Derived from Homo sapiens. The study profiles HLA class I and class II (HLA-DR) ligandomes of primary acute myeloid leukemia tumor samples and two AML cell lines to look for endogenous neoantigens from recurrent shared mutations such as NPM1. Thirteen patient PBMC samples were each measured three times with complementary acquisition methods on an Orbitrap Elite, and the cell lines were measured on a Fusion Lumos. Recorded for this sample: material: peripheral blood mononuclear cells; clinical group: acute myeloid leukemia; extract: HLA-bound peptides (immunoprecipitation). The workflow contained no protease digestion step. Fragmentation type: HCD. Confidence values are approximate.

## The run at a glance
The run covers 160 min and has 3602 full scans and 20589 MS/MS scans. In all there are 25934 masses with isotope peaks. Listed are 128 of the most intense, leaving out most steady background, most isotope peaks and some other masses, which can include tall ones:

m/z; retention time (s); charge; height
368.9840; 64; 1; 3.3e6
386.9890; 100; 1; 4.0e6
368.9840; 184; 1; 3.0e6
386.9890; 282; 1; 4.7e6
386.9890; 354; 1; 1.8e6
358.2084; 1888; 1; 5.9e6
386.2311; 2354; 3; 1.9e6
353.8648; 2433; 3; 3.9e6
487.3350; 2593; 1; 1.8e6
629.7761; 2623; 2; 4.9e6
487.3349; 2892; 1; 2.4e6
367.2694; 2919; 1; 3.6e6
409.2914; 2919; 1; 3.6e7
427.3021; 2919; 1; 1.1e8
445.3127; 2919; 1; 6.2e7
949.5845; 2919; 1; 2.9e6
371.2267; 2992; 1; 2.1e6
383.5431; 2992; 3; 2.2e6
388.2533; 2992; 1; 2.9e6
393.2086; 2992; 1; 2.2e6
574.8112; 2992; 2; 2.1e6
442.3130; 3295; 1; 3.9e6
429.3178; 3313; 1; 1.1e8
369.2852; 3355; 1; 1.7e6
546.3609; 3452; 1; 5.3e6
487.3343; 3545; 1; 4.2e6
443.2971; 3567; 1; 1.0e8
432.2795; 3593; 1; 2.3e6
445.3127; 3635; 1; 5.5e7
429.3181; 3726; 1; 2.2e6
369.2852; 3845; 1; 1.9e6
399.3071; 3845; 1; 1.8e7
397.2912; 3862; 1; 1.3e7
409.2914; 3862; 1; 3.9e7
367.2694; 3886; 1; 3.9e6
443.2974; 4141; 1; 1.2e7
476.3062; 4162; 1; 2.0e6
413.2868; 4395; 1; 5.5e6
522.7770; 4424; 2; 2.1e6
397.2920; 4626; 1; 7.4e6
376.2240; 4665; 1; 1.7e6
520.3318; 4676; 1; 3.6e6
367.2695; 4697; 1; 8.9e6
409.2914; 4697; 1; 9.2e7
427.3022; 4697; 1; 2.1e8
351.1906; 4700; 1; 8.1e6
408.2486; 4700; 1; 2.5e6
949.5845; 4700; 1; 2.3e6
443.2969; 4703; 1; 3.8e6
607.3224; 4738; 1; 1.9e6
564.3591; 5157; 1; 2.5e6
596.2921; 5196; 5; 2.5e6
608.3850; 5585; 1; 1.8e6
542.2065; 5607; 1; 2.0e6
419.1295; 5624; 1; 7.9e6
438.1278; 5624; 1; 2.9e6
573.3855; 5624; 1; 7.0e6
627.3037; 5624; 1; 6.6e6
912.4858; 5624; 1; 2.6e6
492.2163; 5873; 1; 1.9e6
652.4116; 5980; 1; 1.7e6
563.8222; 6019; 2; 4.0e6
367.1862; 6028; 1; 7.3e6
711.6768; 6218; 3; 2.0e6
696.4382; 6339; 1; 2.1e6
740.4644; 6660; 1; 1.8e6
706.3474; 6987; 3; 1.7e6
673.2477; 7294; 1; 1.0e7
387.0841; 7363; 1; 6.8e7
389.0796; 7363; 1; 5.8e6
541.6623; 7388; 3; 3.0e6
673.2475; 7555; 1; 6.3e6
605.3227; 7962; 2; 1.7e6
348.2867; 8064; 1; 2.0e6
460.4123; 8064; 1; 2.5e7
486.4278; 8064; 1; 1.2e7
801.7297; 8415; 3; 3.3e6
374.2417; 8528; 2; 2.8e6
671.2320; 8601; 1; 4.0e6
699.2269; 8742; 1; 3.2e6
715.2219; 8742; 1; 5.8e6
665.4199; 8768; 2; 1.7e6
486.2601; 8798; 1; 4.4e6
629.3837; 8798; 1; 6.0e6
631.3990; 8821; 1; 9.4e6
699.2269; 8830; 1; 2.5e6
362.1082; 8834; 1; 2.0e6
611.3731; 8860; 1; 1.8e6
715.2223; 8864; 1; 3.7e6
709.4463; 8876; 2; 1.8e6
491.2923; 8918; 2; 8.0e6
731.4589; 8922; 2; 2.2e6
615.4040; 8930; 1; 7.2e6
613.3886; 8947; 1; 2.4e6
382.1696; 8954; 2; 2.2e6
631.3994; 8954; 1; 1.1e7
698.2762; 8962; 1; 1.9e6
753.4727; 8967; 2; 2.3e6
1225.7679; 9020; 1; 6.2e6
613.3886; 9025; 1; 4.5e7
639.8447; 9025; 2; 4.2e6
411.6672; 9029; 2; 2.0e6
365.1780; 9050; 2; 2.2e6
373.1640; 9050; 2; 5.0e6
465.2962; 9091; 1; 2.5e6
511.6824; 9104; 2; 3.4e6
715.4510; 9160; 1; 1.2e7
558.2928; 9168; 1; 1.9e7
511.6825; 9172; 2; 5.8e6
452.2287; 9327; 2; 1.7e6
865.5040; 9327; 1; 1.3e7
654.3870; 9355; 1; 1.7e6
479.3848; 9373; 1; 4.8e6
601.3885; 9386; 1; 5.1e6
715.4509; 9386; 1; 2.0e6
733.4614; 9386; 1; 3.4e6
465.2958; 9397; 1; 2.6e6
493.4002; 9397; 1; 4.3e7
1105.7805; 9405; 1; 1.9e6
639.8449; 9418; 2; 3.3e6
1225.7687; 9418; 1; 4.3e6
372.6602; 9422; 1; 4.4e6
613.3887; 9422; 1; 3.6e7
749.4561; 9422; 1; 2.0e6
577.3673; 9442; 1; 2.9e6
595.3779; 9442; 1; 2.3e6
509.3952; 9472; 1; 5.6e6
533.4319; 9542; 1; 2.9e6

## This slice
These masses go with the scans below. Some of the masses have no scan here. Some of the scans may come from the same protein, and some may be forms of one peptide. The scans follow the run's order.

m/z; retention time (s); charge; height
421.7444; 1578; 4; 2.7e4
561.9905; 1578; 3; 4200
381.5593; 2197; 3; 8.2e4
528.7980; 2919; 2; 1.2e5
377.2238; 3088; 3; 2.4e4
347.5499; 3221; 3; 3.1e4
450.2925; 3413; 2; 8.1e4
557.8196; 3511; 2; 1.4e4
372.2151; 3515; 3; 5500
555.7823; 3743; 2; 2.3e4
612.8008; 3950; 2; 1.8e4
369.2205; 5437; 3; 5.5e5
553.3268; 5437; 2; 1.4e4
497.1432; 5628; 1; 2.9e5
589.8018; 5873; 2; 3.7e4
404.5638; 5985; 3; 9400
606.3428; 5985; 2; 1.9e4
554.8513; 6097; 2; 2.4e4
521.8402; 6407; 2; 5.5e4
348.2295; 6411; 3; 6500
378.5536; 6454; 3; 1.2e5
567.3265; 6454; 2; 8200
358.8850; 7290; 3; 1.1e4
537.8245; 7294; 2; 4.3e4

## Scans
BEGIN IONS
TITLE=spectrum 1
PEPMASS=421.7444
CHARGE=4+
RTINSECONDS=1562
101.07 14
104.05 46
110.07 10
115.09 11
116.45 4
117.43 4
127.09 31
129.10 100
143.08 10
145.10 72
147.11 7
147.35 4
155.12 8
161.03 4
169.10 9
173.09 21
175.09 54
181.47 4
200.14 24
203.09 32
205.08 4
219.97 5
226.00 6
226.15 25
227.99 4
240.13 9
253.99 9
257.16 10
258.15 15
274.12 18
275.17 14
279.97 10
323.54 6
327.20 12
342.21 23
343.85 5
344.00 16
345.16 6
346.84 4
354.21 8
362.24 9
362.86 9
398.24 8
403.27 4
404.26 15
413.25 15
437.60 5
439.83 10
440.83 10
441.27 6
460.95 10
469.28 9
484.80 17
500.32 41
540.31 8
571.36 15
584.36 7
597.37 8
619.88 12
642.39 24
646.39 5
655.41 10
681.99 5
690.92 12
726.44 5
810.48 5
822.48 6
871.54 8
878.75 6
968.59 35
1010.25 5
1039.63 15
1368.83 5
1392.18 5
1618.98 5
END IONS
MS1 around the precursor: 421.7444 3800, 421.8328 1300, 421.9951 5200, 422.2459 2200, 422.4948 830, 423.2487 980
Annotation:
147.11 y1 +K
275.17 y2 +Q
403.27 y3 +K
500.32 y4 +P
571.36 y5 +A
642.39 y6 +A
871.54 y8 +TK
968.59 y9 +P
484.80 y9 2+
323.54 y9 3+
1039.63 y10 +A
584.36 y11 2+ +K
619.88 y12 2+ +A
655.41 y13 2+ +A
690.92 y14 2+ +A
460.95 y14 3+
173.09 b2 +TA
129.10 y1-H2O
257.16 y2-H2O
258.15 y2-NH3
646.39 y13-H2O 2+
145.10 a2
240.13 int. AAP
274.12 int. AMA
327.20 int. PTK
342.21 int. AAAK
345.16 int. AMAA
354.21 int. PKQ
398.24 int. KAPT
469.28 int. PTKAA
101.07 immonium Q
104.05 immonium M
Leading candidate: TAMAAAKAPTKAAPKQK
Assignment confidence: confident
Source protein: Large ribosomal subunit protein eL24 (RPL24, P83731)

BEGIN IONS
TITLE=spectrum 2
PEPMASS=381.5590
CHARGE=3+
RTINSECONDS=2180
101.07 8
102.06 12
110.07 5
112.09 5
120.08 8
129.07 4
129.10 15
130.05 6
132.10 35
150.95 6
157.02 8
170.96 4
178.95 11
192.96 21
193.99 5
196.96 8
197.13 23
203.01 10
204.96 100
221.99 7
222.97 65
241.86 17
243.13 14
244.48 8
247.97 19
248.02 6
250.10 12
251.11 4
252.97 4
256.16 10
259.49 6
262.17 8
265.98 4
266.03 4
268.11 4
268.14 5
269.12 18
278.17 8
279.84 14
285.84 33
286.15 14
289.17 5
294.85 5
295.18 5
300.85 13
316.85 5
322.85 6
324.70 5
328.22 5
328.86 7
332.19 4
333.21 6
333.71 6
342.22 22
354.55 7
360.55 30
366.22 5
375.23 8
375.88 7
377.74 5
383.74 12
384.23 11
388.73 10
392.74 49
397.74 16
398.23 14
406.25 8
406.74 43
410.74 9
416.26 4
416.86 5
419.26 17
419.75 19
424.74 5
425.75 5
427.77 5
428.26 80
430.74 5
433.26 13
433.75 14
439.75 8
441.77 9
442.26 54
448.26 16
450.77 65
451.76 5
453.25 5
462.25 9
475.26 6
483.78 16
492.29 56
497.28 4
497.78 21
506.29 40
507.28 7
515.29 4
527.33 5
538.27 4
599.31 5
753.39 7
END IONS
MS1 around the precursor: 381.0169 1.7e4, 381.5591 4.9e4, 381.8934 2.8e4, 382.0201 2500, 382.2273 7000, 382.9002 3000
Annotation:
132.10 y1 +L
450.77 y7 2+
300.85 y7 3+
243.13 b2 +EL
527.33 b4 +RK
342.22 b5 2+ +R
406.25 b6 2+ +Q
441.77 b7 2+ +A
506.29 b8 2+ +E
599.31 y5-NH3
442.26 y7-NH3 2+
333.21 b5-H2O 2+
333.71 b5-NH3 2+
397.74 b6-NH3 2+
433.26 b7-NH3 2+
497.28 b8-H2O 2+
497.78 b8-NH3 2+
102.06 a1
375.88 precursor-NH3 3+
101.07 immonium Q
112.09 immonium R-NH3
Leading candidate: ELRKRQAEL
Assignment confidence: probable
Source protein: Transcriptional adapter 3 (TADA3, O75528)

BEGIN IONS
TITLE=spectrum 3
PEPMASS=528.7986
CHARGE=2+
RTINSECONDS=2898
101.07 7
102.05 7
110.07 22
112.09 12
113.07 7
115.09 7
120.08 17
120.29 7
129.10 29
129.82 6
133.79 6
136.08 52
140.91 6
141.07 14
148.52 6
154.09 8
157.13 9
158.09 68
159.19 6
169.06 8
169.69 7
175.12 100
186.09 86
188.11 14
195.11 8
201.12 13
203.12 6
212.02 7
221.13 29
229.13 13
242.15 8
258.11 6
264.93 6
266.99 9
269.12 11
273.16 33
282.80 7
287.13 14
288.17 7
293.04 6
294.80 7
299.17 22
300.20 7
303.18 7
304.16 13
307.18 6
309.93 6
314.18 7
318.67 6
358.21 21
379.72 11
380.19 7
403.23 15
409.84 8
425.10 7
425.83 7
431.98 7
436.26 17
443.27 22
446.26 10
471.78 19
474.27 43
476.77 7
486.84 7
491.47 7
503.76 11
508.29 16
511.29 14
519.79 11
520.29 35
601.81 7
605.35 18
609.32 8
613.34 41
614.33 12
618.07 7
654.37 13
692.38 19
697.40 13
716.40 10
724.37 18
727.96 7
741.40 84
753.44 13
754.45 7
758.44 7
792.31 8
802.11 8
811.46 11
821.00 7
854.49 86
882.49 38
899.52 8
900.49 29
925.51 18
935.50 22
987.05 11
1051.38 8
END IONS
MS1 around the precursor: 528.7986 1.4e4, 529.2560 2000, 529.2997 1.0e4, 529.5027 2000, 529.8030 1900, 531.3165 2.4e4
Annotation:
175.12 y1 +R
304.16 y2 +E
403.23 y3 +V
474.27 y4 +A
379.72 y6 2+ +QR
436.26 y7 2+ +L
471.78 y8 2+ +A
186.09 b2 +NA
299.17 b3 +L
654.37 b6 +QRA
753.44 b7 +V
882.49 b8 +E
287.13 y2-NH3
613.34 y5-NH3
741.40 y6-NH3
854.49 y7-NH3
169.06 b2-NH3
158.09 a2
519.79 precursor-H2O 2+
520.29 precursor-NH3 2+
242.15 int. LQ
101.07 immonium Q
102.05 immonium E
112.09 immonium R-NH3
Leading candidate: NALQRAVER
Assignment confidence: confident
Source protein: Heterochromatin protein 1-binding protein 3 (HP1BP3, Q5SSJ5)

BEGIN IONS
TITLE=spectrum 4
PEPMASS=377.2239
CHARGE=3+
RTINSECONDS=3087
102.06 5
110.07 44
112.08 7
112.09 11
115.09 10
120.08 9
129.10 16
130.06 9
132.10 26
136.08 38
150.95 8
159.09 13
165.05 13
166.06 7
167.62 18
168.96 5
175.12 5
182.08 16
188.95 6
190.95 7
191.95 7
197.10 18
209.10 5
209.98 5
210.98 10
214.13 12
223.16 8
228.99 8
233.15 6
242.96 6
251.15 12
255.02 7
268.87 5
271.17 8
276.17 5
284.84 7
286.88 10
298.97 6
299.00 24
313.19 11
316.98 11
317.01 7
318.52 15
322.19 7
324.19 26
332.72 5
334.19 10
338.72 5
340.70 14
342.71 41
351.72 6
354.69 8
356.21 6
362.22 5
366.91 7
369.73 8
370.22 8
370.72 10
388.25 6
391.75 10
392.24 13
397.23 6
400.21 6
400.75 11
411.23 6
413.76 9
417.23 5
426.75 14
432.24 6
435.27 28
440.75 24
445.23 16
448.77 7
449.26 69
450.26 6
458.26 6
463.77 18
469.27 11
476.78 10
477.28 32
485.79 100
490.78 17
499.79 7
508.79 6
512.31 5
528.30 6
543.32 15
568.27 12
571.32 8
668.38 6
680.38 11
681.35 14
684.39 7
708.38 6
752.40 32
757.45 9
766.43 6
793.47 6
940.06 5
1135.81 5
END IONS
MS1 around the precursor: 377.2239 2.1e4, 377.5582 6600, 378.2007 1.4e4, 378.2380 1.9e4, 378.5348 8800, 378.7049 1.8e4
Annotation:
132.10 y1 +L
233.15 y2 +T
214.13 b2 +GR
400.21 b3 +W
528.30 b4 +K
684.39 b5 +R
342.71 b5 2+
392.24 b6 2+ +V
449.26 b7 2+ +N
499.79 b8 2+ +T
450.26 y7-NH3 2+
197.10 b2-NH3
334.19 b5-NH3 2+
766.43 b6-NH3
440.75 b7-NH3 2+
490.78 b8-H2O 2+
112.09 immonium R-NH3
159.09 immonium W
Leading candidate: GRWKRVNTL
Assignment confidence: confident
Source protein: Plexin-B2 (PLXNB2, O15031)

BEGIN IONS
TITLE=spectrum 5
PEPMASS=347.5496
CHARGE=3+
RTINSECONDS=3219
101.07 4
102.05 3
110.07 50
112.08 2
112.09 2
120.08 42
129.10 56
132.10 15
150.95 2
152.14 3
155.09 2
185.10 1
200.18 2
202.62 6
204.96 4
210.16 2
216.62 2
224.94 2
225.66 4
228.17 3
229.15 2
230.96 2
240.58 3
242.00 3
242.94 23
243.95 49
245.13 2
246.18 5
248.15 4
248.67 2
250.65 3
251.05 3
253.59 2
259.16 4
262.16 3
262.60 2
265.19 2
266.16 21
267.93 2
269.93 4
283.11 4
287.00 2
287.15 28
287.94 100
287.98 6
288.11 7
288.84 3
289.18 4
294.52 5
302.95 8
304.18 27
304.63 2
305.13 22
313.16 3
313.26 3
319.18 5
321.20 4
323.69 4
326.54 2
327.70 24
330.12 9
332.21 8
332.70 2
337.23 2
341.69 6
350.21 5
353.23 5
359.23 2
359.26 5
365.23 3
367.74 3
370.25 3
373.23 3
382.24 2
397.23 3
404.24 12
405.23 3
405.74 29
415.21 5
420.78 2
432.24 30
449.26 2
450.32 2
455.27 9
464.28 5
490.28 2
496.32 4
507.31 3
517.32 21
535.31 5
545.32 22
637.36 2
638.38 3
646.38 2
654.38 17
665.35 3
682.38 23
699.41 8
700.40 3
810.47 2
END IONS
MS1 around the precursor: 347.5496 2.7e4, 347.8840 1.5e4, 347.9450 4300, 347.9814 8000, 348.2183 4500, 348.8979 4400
Annotation:
132.10 y1 +L
359.26 y3 +KV
496.32 y4 +H
248.67 y4 2+
304.18 b2 +FR
432.24 b3 +Q
216.62 b3 2+
545.32 b4 +I
682.38 b5 +H
341.69 b5 2+
810.47 b6 +K
405.74 b6 2+
455.27 b7 2+ +V
287.15 b2-NH3
415.21 b3-NH3
665.35 b5-NH3
397.23 b6-NH3 2+
404.24 a3
517.32 a4
654.38 a5
365.23 int. HKV
101.07 immonium Q
110.07 immonium H
112.09 immonium R-NH3
120.08 immonium F
Leading candidate: FRQIHKVL
Assignment confidence: confident
Source protein: Zinc finger RNA-binding protein (ZFR, Q96KR1)

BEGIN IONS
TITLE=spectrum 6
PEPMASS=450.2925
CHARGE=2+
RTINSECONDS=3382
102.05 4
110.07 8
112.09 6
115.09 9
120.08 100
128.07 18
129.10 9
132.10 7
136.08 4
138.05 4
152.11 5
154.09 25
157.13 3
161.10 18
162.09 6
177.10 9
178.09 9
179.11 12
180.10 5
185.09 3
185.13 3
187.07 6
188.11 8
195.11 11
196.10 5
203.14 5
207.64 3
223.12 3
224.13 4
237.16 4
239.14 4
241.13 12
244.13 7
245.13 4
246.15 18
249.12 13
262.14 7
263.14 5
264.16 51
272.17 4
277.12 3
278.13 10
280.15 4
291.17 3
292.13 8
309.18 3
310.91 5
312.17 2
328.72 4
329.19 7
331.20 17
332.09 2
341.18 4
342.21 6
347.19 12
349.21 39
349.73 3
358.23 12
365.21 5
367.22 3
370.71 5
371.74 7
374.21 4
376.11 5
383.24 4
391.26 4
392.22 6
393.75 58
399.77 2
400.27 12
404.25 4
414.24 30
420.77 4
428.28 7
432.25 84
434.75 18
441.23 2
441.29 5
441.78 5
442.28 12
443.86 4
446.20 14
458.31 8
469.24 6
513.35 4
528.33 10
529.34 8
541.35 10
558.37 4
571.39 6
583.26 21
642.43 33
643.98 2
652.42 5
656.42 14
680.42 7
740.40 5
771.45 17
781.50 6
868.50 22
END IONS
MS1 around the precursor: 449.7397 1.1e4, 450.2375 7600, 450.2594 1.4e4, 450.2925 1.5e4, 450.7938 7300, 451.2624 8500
Annotation:
132.10 y1 +L
203.14 y2 +A
458.31 y4 +VR
571.39 y5 +I
642.43 y6 +A
399.77 y7 2+ +R
329.19 b3 +TRA
442.28 b4 +I
541.35 b5 +V
185.13 y2-H2O
342.21 y3-NH3
781.50 y7-NH3
391.26 y7-NH3 2+
241.13 b2-NH3
312.17 b3-NH3
680.42 b6-NH3
513.35 a5
441.29 precursor-H2O 2+
441.78 precursor-NH3 2+
112.09 immonium R-NH3
Leading candidate: TRAIVRAL
Assignment confidence: probable
Source protein: Leucine-rich repeat-containing protein 41 (LRRC41, Q15345)

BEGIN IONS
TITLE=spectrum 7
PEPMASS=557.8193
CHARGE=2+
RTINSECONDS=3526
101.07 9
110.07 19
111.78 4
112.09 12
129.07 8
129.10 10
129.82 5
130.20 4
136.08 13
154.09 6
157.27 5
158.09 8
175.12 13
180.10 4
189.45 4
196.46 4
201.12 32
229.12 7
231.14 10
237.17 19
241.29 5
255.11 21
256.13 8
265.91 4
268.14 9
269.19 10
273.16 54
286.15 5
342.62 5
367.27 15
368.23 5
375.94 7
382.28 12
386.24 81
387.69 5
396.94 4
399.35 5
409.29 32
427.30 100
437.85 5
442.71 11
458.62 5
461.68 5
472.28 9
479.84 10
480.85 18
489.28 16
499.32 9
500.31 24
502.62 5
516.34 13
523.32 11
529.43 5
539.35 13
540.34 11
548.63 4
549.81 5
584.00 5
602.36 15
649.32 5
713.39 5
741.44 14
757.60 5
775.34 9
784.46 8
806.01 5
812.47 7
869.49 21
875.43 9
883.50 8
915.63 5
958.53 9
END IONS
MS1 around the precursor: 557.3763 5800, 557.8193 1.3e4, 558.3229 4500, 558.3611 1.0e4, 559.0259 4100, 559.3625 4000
Annotation:
175.12 y1 +R
489.28 y5
602.36 y6 +I
500.31 y9 2+ +IQR
229.12 b2 +DI
713.39 b6
812.47 b7 +V
883.50 b8 +A
158.09 y1-NH3
286.15 y3-NH3
741.44 y7-NH3
869.49 y8-NH3
201.12 a2
101.07 immonium Q
112.09 immonium R-NH3
Leading candidate: DIQRISVAGR
Assignment confidence: confident
Source protein: Plexin-B2 (PLXNB2, O15031)

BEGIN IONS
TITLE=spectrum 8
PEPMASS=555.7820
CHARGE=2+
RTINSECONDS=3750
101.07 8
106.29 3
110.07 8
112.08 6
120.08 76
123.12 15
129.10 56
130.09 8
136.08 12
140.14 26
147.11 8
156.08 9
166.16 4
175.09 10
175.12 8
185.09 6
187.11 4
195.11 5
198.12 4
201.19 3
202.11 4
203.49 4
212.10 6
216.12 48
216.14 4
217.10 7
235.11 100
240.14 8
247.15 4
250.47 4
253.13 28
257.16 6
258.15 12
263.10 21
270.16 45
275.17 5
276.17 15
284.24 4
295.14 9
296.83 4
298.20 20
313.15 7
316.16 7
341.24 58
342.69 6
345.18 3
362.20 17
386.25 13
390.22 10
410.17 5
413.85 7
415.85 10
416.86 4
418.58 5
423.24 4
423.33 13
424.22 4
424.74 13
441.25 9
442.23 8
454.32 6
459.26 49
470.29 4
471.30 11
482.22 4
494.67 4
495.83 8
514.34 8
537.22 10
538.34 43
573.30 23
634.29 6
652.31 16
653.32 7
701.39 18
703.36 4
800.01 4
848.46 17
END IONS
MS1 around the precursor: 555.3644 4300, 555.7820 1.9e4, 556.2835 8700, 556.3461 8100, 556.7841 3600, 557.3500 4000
Annotation:
147.11 y1 +K
275.17 y2 +Q
362.20 y3 +S
459.26 y4 +P
573.30 y5 +N
701.39 y6 +K
848.46 y7 +F
424.74 y7 2+
263.10 b2 +DF
410.17 b3 +F
652.31 b5 +KN
129.10 y1-H2O
130.09 y1-NH3
257.16 y2-H2O
258.15 y2-NH3
345.18 y3-NH3
441.25 y4-H2O
442.23 y4-NH3
342.69 y6-NH3 2+
634.29 b5-H2O
235.11 a2
295.14 int. PSQ-H2O
313.15 int. PSQ
390.22 int. FKN
423.24 int. FFK
101.07 immonium Q
120.08 immonium F
Leading candidate: DFFKNPSQK
Assignment confidence: confident
Source protein: E3 ubiquitin-protein ligase TRIM38 (TRIM38, O00635)

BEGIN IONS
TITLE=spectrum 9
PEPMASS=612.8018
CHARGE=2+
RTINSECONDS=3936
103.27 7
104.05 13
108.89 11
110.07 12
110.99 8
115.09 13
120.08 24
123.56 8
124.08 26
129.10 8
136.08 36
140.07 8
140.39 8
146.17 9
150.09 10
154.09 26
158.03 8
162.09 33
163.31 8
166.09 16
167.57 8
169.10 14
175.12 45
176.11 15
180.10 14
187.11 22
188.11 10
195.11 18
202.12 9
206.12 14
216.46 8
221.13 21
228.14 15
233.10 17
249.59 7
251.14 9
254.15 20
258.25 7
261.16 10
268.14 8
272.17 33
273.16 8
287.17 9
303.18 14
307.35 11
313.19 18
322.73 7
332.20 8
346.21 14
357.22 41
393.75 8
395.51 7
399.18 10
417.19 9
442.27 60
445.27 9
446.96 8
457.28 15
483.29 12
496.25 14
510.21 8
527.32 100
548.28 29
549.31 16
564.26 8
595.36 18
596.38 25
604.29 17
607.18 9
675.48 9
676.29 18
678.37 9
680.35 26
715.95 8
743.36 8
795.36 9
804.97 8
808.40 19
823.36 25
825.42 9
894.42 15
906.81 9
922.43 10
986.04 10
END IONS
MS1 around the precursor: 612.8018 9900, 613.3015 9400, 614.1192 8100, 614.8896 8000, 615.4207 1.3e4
Annotation:
175.12 y1 +R
303.18 y2 +Q
549.31 y4 +FV
680.35 y5 +M
808.40 y6 +Q
548.28 y8 2+ +MR
417.19 b3 +EMR
676.29 b5 +QM
823.36 b6 +F
922.43 b7 +V
399.18 b3-H2O
233.10 a2
795.36 a6
604.29 precursor-NH3 2+
104.05 immonium M
120.08 immonium F
Leading candidate: EMRQMFVQR
Assignment confidence: confident
Source protein: Septin-6 (SEPTIN6, Q14141)

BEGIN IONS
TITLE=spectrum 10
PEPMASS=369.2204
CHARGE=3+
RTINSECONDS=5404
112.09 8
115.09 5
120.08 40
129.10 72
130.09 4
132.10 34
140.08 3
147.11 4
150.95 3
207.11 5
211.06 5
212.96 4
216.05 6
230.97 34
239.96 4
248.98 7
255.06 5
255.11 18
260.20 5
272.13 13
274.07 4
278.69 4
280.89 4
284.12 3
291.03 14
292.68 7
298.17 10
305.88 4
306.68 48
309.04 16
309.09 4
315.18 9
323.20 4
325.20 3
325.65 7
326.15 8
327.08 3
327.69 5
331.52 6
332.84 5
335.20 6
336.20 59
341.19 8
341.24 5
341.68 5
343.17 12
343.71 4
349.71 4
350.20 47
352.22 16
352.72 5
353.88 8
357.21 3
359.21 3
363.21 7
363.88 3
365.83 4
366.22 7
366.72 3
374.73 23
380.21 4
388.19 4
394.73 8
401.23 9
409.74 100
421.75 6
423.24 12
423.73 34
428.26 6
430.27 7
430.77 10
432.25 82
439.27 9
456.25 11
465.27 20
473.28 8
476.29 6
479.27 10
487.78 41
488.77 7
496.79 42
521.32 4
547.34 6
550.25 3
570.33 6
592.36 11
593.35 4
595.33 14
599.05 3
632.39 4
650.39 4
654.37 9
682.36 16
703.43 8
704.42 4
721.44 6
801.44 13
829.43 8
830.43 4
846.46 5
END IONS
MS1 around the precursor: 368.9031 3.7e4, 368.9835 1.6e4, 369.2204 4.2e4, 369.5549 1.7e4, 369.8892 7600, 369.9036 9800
Annotation:
132.10 y1 +L
260.20 y2 +K
650.39 y5 +RSF
272.13 b2 +DR
343.17 b3 +A
456.25 b4 +L
306.68 b5 2+ +R
350.20 b6 2+ +S
846.46 b7 +F
423.73 b7 2+
487.78 b8 2+ +K
476.29 y4-H2O
632.39 y5-H2O
255.11 b2-NH3
326.15 b3-NH3
595.33 b5-NH3
298.17 b5-NH3 2+
682.36 b6-NH3
341.19 b6-H2O 2+
341.68 b6-NH3 2+
829.43 b7-NH3
479.27 b8-NH3 2+
315.18 a3
428.26 a4
363.21 precursor-H2O 3+
112.09 immonium R-NH3
120.08 immonium F
Leading candidate: DRALRSFKL
Assignment confidence: confident
Source protein: Vigilin (HDLBP, Q00341)

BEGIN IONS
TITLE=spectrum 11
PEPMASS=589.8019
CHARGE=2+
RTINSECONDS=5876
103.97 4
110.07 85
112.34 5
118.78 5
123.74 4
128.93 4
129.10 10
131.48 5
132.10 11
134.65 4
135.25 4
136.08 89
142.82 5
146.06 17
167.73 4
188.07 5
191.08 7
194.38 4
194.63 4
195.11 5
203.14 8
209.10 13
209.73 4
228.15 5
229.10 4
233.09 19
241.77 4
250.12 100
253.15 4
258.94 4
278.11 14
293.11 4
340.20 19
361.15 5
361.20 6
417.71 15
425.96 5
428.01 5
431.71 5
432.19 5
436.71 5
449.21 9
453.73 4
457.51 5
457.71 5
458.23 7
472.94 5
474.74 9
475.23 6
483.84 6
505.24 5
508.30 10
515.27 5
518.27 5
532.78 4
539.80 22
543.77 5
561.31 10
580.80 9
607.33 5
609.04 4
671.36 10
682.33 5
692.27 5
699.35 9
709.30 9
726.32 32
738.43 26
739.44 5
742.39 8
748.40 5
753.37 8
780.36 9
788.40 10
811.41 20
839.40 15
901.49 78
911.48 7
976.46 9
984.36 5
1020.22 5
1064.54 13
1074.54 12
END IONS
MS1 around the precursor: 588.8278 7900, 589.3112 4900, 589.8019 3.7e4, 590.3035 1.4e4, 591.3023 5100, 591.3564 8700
Annotation:
132.10 y1 +L
203.14 y2 +A
340.20 y3 +H
738.43 y6 +ERI
901.49 y7 +Y
1064.54 y8 +Y
532.78 y8 2+
278.11 b2 +NY
726.32 b5 +YER
839.40 b6 +I
976.46 b7 +H
361.20 y6-NH3 2+
709.30 b5-NH3
250.12 a2
580.80 precursor-H2O 2+
209.10 int. HA
293.11 int. YE
449.21 int. YER
110.07 immonium H
136.08 immonium Y
Leading candidate: NYYERIHAL
Assignment confidence: confident
Source protein: SLAM family member 5 (CD84, Q9UIB8)

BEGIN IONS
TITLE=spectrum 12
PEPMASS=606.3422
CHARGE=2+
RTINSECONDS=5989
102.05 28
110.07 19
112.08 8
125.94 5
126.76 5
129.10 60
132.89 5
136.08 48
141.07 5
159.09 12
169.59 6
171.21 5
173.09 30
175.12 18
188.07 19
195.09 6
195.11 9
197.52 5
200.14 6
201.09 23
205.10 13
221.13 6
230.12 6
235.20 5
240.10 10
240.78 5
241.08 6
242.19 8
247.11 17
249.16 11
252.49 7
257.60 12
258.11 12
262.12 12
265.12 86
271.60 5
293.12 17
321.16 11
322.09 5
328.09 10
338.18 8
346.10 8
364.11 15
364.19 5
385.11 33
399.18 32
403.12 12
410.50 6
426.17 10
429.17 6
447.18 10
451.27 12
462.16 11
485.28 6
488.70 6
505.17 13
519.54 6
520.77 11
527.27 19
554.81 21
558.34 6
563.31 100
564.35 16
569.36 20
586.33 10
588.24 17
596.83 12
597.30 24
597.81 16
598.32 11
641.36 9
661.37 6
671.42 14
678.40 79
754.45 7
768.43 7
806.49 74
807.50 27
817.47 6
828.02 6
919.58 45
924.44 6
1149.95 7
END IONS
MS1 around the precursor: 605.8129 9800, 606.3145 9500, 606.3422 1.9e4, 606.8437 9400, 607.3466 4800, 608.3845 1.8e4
Annotation:
175.12 y1 +R
338.18 y2 +Y
451.27 y3 +I
564.35 y4 +I
678.40 y5 +N
806.49 y6 +K
919.58 y7 +L
293.12 b2 +EY
321.16 y2-NH3
661.37 y5-NH3
102.05 a1
265.12 a2
136.08 immonium Y
Leading candidate: EYLKNIIYR
Assignment confidence: confident
Source protein: GRIP and coiled-coil domain-containing protein 1 (GCC1, Q96CN9)

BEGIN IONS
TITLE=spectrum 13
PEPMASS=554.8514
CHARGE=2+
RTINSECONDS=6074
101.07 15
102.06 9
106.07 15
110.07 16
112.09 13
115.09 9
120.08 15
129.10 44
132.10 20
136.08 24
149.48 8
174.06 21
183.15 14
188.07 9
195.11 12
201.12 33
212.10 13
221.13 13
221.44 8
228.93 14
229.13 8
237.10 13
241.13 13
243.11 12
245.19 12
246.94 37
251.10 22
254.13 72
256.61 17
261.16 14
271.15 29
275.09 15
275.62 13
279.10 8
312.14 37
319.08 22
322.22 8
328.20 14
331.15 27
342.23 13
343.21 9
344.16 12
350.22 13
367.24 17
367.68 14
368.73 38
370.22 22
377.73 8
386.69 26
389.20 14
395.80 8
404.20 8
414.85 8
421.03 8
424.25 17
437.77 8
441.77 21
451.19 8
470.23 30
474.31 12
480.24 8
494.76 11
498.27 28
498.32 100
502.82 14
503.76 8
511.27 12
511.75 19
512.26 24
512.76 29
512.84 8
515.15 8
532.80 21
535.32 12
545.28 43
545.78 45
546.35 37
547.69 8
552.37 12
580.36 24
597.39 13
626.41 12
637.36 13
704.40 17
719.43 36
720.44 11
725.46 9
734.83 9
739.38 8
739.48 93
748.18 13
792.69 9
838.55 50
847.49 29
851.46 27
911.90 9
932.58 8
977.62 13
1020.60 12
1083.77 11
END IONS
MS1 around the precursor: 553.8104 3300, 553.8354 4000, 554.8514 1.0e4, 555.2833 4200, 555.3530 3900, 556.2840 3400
Annotation:
132.10 y1 +L
245.19 y2 +L
739.48 y6
838.55 y7 +V
271.15 b2 +NR
370.22 b3 +V
580.36 b5 +PL
368.73 b6 2+ +R
254.13 b2-NH3
719.43 b6-NH3
847.49 b7-NH3
424.25 b7-NH3 2+
342.23 a3
552.37 a5
546.35 precursor-NH3 2+
367.24 int. PLR
101.07 immonium Q
112.09 immonium R-NH3
Leading candidate: NRVPLRQLL
Assignment confidence: confident
Source protein: F-box/LRR-repeat protein 15 (FBXL15, Q9H469)

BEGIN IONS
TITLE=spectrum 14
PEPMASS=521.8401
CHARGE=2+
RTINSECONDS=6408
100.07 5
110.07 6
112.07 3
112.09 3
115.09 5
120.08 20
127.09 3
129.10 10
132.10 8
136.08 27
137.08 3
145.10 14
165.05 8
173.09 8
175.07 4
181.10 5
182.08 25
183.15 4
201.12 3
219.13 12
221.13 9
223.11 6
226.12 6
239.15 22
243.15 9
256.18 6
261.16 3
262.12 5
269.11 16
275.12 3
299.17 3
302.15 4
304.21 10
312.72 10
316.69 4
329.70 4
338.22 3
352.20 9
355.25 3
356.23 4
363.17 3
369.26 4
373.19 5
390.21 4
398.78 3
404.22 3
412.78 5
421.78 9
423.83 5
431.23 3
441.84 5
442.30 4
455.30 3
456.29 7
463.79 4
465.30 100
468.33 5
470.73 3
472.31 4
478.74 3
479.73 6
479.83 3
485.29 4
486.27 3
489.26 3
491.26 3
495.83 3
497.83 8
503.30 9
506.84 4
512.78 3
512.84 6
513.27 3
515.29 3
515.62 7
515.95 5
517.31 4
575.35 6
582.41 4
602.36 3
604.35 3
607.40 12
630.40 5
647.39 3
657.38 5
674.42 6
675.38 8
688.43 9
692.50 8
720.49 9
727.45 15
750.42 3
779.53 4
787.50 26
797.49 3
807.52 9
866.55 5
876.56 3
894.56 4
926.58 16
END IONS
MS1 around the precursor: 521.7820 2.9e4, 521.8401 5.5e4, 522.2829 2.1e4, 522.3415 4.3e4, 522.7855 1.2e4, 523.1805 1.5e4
Annotation:
132.10 y1 +L
219.13 y2 +S
575.35 y5 +RLS
688.43 y6 +I
787.50 y7 +V
472.31 y8 2+ +R
256.18 b2 +VR
355.25 b3 +V
468.33 b4 +I
312.72 b5 2+ +R
369.26 b6 2+ +L
412.78 b7 2+ +S
456.29 b8 2+ +S
201.12 y2-H2O
926.58 y8-NH3
463.79 y8-NH3 2+
239.15 b2-NH3
338.22 b3-NH3
607.40 b5-NH3
304.21 b5-NH3 2+
720.49 b6-NH3
807.52 b7-NH3
894.56 b8-NH3
512.84 precursor-H2O 2+
112.09 immonium R-NH3
Leading candidate: VRVIRLSSL
Assignment confidence: confident
Source protein: C2 domain-containing protein 5 (C2CD5, Q86YS7)

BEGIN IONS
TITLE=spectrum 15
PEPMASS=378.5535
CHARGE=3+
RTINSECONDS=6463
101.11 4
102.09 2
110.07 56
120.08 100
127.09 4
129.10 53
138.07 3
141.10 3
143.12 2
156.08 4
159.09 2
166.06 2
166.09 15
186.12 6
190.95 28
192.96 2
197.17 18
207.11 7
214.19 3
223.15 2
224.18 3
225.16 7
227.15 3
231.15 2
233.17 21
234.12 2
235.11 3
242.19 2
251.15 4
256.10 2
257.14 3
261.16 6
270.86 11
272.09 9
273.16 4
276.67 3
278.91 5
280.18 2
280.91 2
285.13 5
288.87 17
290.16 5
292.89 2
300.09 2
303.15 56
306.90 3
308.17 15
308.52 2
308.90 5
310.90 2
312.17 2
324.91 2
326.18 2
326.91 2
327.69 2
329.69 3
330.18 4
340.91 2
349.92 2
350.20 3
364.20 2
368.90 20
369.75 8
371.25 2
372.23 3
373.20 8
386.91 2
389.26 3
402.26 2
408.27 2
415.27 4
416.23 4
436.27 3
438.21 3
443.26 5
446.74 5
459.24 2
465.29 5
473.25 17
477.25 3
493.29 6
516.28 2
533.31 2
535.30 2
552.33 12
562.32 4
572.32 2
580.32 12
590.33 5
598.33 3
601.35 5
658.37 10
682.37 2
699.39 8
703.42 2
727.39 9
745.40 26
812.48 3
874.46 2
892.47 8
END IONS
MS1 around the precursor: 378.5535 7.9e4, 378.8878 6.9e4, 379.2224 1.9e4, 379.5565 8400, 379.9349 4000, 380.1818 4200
Annotation:
166.09 y1 +F
303.15 y2 +H
416.23 y3 +L
473.25 y4 +G
601.35 y5 +K
658.37 y6 +G
329.69 y6 2+
745.40 y7 +S
373.20 y7 2+
892.47 y8 +F
446.74 y8 2+
242.19 b2 +KL
389.26 b3 +F
533.31 b5 +SG
285.13 y2-H2O
727.39 y7-H2O
364.20 y7-H2O 2+
874.46 y8-H2O
224.18 b2-H2O
225.16 b2-NH3
371.25 b3-H2O
372.23 b3-NH3
186.12 b3-H2O 2+
516.28 b5-NH3
101.11 a1
214.19 a2
207.11 int. FS-CO
223.15 int. LH-CO
233.17 int. LF-CO
235.11 int. FS
251.15 int. LH
261.16 int. LF
273.16 int. SGK
308.17 int. GLH
330.18 int. SGKG
436.27 int. KGLH
110.07 immonium H
120.08 immonium F
Leading candidate: KLFSGKGLHF
Assignment confidence: confident
Source protein: Transmembrane protein 131-like (TMEM131L, A2VDJ0)

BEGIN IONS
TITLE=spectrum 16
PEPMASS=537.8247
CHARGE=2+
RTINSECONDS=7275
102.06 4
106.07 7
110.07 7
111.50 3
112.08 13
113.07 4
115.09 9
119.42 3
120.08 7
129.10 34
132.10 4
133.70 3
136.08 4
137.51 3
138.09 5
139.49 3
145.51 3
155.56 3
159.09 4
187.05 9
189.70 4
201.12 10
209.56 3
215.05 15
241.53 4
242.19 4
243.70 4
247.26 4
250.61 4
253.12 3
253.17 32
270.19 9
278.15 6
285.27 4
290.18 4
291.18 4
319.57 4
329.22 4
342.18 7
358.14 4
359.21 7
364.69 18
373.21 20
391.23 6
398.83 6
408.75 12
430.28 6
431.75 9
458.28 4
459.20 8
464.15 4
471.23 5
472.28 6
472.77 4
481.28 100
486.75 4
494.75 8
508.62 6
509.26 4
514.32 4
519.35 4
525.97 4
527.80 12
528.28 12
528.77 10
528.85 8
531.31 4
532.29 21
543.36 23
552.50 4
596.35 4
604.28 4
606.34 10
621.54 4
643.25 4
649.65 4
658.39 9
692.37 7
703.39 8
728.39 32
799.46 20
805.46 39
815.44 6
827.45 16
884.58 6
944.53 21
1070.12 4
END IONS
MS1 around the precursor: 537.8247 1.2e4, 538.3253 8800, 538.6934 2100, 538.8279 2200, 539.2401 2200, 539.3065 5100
Annotation:
132.10 y1 +L
543.36 y5
658.39 y6 +D
805.46 y7 +F
481.28 y8 2+ +R
270.19 b2 +LR
532.29 b4 +FD
373.21 b6 2+ +GR
472.28 b8 2+ +VV
944.53 y8-NH3
472.77 y8-NH3 2+
253.17 b2-NH3
728.39 b6-NH3
364.69 b6-NH3 2+
827.45 b7-NH3
120.08 immonium F
Leading candidate: LRFDGRVVL
Assignment confidence: confident
Source protein: Peroxisomal multifunctional enzyme type 2 (HSD17B4, P51659)

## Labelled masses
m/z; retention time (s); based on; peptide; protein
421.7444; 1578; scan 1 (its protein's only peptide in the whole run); TAMAAAKAPTKAAPKQK; RPL24 (rests on one peptide)
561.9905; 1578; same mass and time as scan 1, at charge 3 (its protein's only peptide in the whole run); TAMAAAKAPTKAAPKQK; RPL24 (rests on one peptide)
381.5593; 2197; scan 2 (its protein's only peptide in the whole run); ELRKRQAEL; TADA3 (rests on one peptide)
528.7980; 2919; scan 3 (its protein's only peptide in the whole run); NALQRAVER; HP1BP3 (rests on one peptide)
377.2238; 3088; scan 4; GRWKRVNTL; PLXNB2
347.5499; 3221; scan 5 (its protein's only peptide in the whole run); FRQIHKVL; ZFR (rests on one peptide)
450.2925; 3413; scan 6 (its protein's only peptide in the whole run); TRAIVRAL; LRRC41 (rests on one peptide)
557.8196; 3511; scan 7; DIQRISVAGR; PLXNB2
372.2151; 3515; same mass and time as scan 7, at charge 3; DIQRISVAGR; PLXNB2
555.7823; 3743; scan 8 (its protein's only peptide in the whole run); DFFKNPSQK; TRIM38 (rests on one peptide)
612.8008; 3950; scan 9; EMRQMFVQR; SEPTIN6
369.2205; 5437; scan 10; DRALRSFKL; HDLBP
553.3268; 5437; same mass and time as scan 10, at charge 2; DRALRSFKL; HDLBP
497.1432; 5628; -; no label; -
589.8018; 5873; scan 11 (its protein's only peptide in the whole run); NYYERIHAL; CD84 (rests on one peptide)
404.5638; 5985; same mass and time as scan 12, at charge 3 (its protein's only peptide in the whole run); EYLKNIIYR; GCC1 (rests on one peptide)
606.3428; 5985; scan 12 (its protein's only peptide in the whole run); EYLKNIIYR; GCC1 (rests on one peptide)
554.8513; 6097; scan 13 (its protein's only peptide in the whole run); NRVPLRQLL; FBXL15 (rests on one peptide)
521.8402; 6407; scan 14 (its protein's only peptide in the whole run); VRVIRLSSL; C2CD5 (rests on one peptide)
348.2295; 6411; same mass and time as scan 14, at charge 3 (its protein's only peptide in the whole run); VRVIRLSSL; C2CD5 (rests on one peptide)
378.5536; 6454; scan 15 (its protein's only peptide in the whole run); KLFSGKGLHF; TMEM131L (rests on one peptide)
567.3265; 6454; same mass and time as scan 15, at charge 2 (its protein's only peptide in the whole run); KLFSGKGLHF; TMEM131L (rests on one peptide)
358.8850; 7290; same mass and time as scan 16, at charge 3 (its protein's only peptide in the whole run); LRFDGRVVL; HSD17B4 (rests on one peptide)
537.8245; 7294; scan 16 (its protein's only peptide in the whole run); LRFDGRVVL; HSD17B4 (rests on one peptide)

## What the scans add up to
- Scans 4 and 7: 2 peptides of Plexin-B2 (PLXNB2, O15031). These scans cover residues 834-843 and 1537-1545 of its 1838 residues.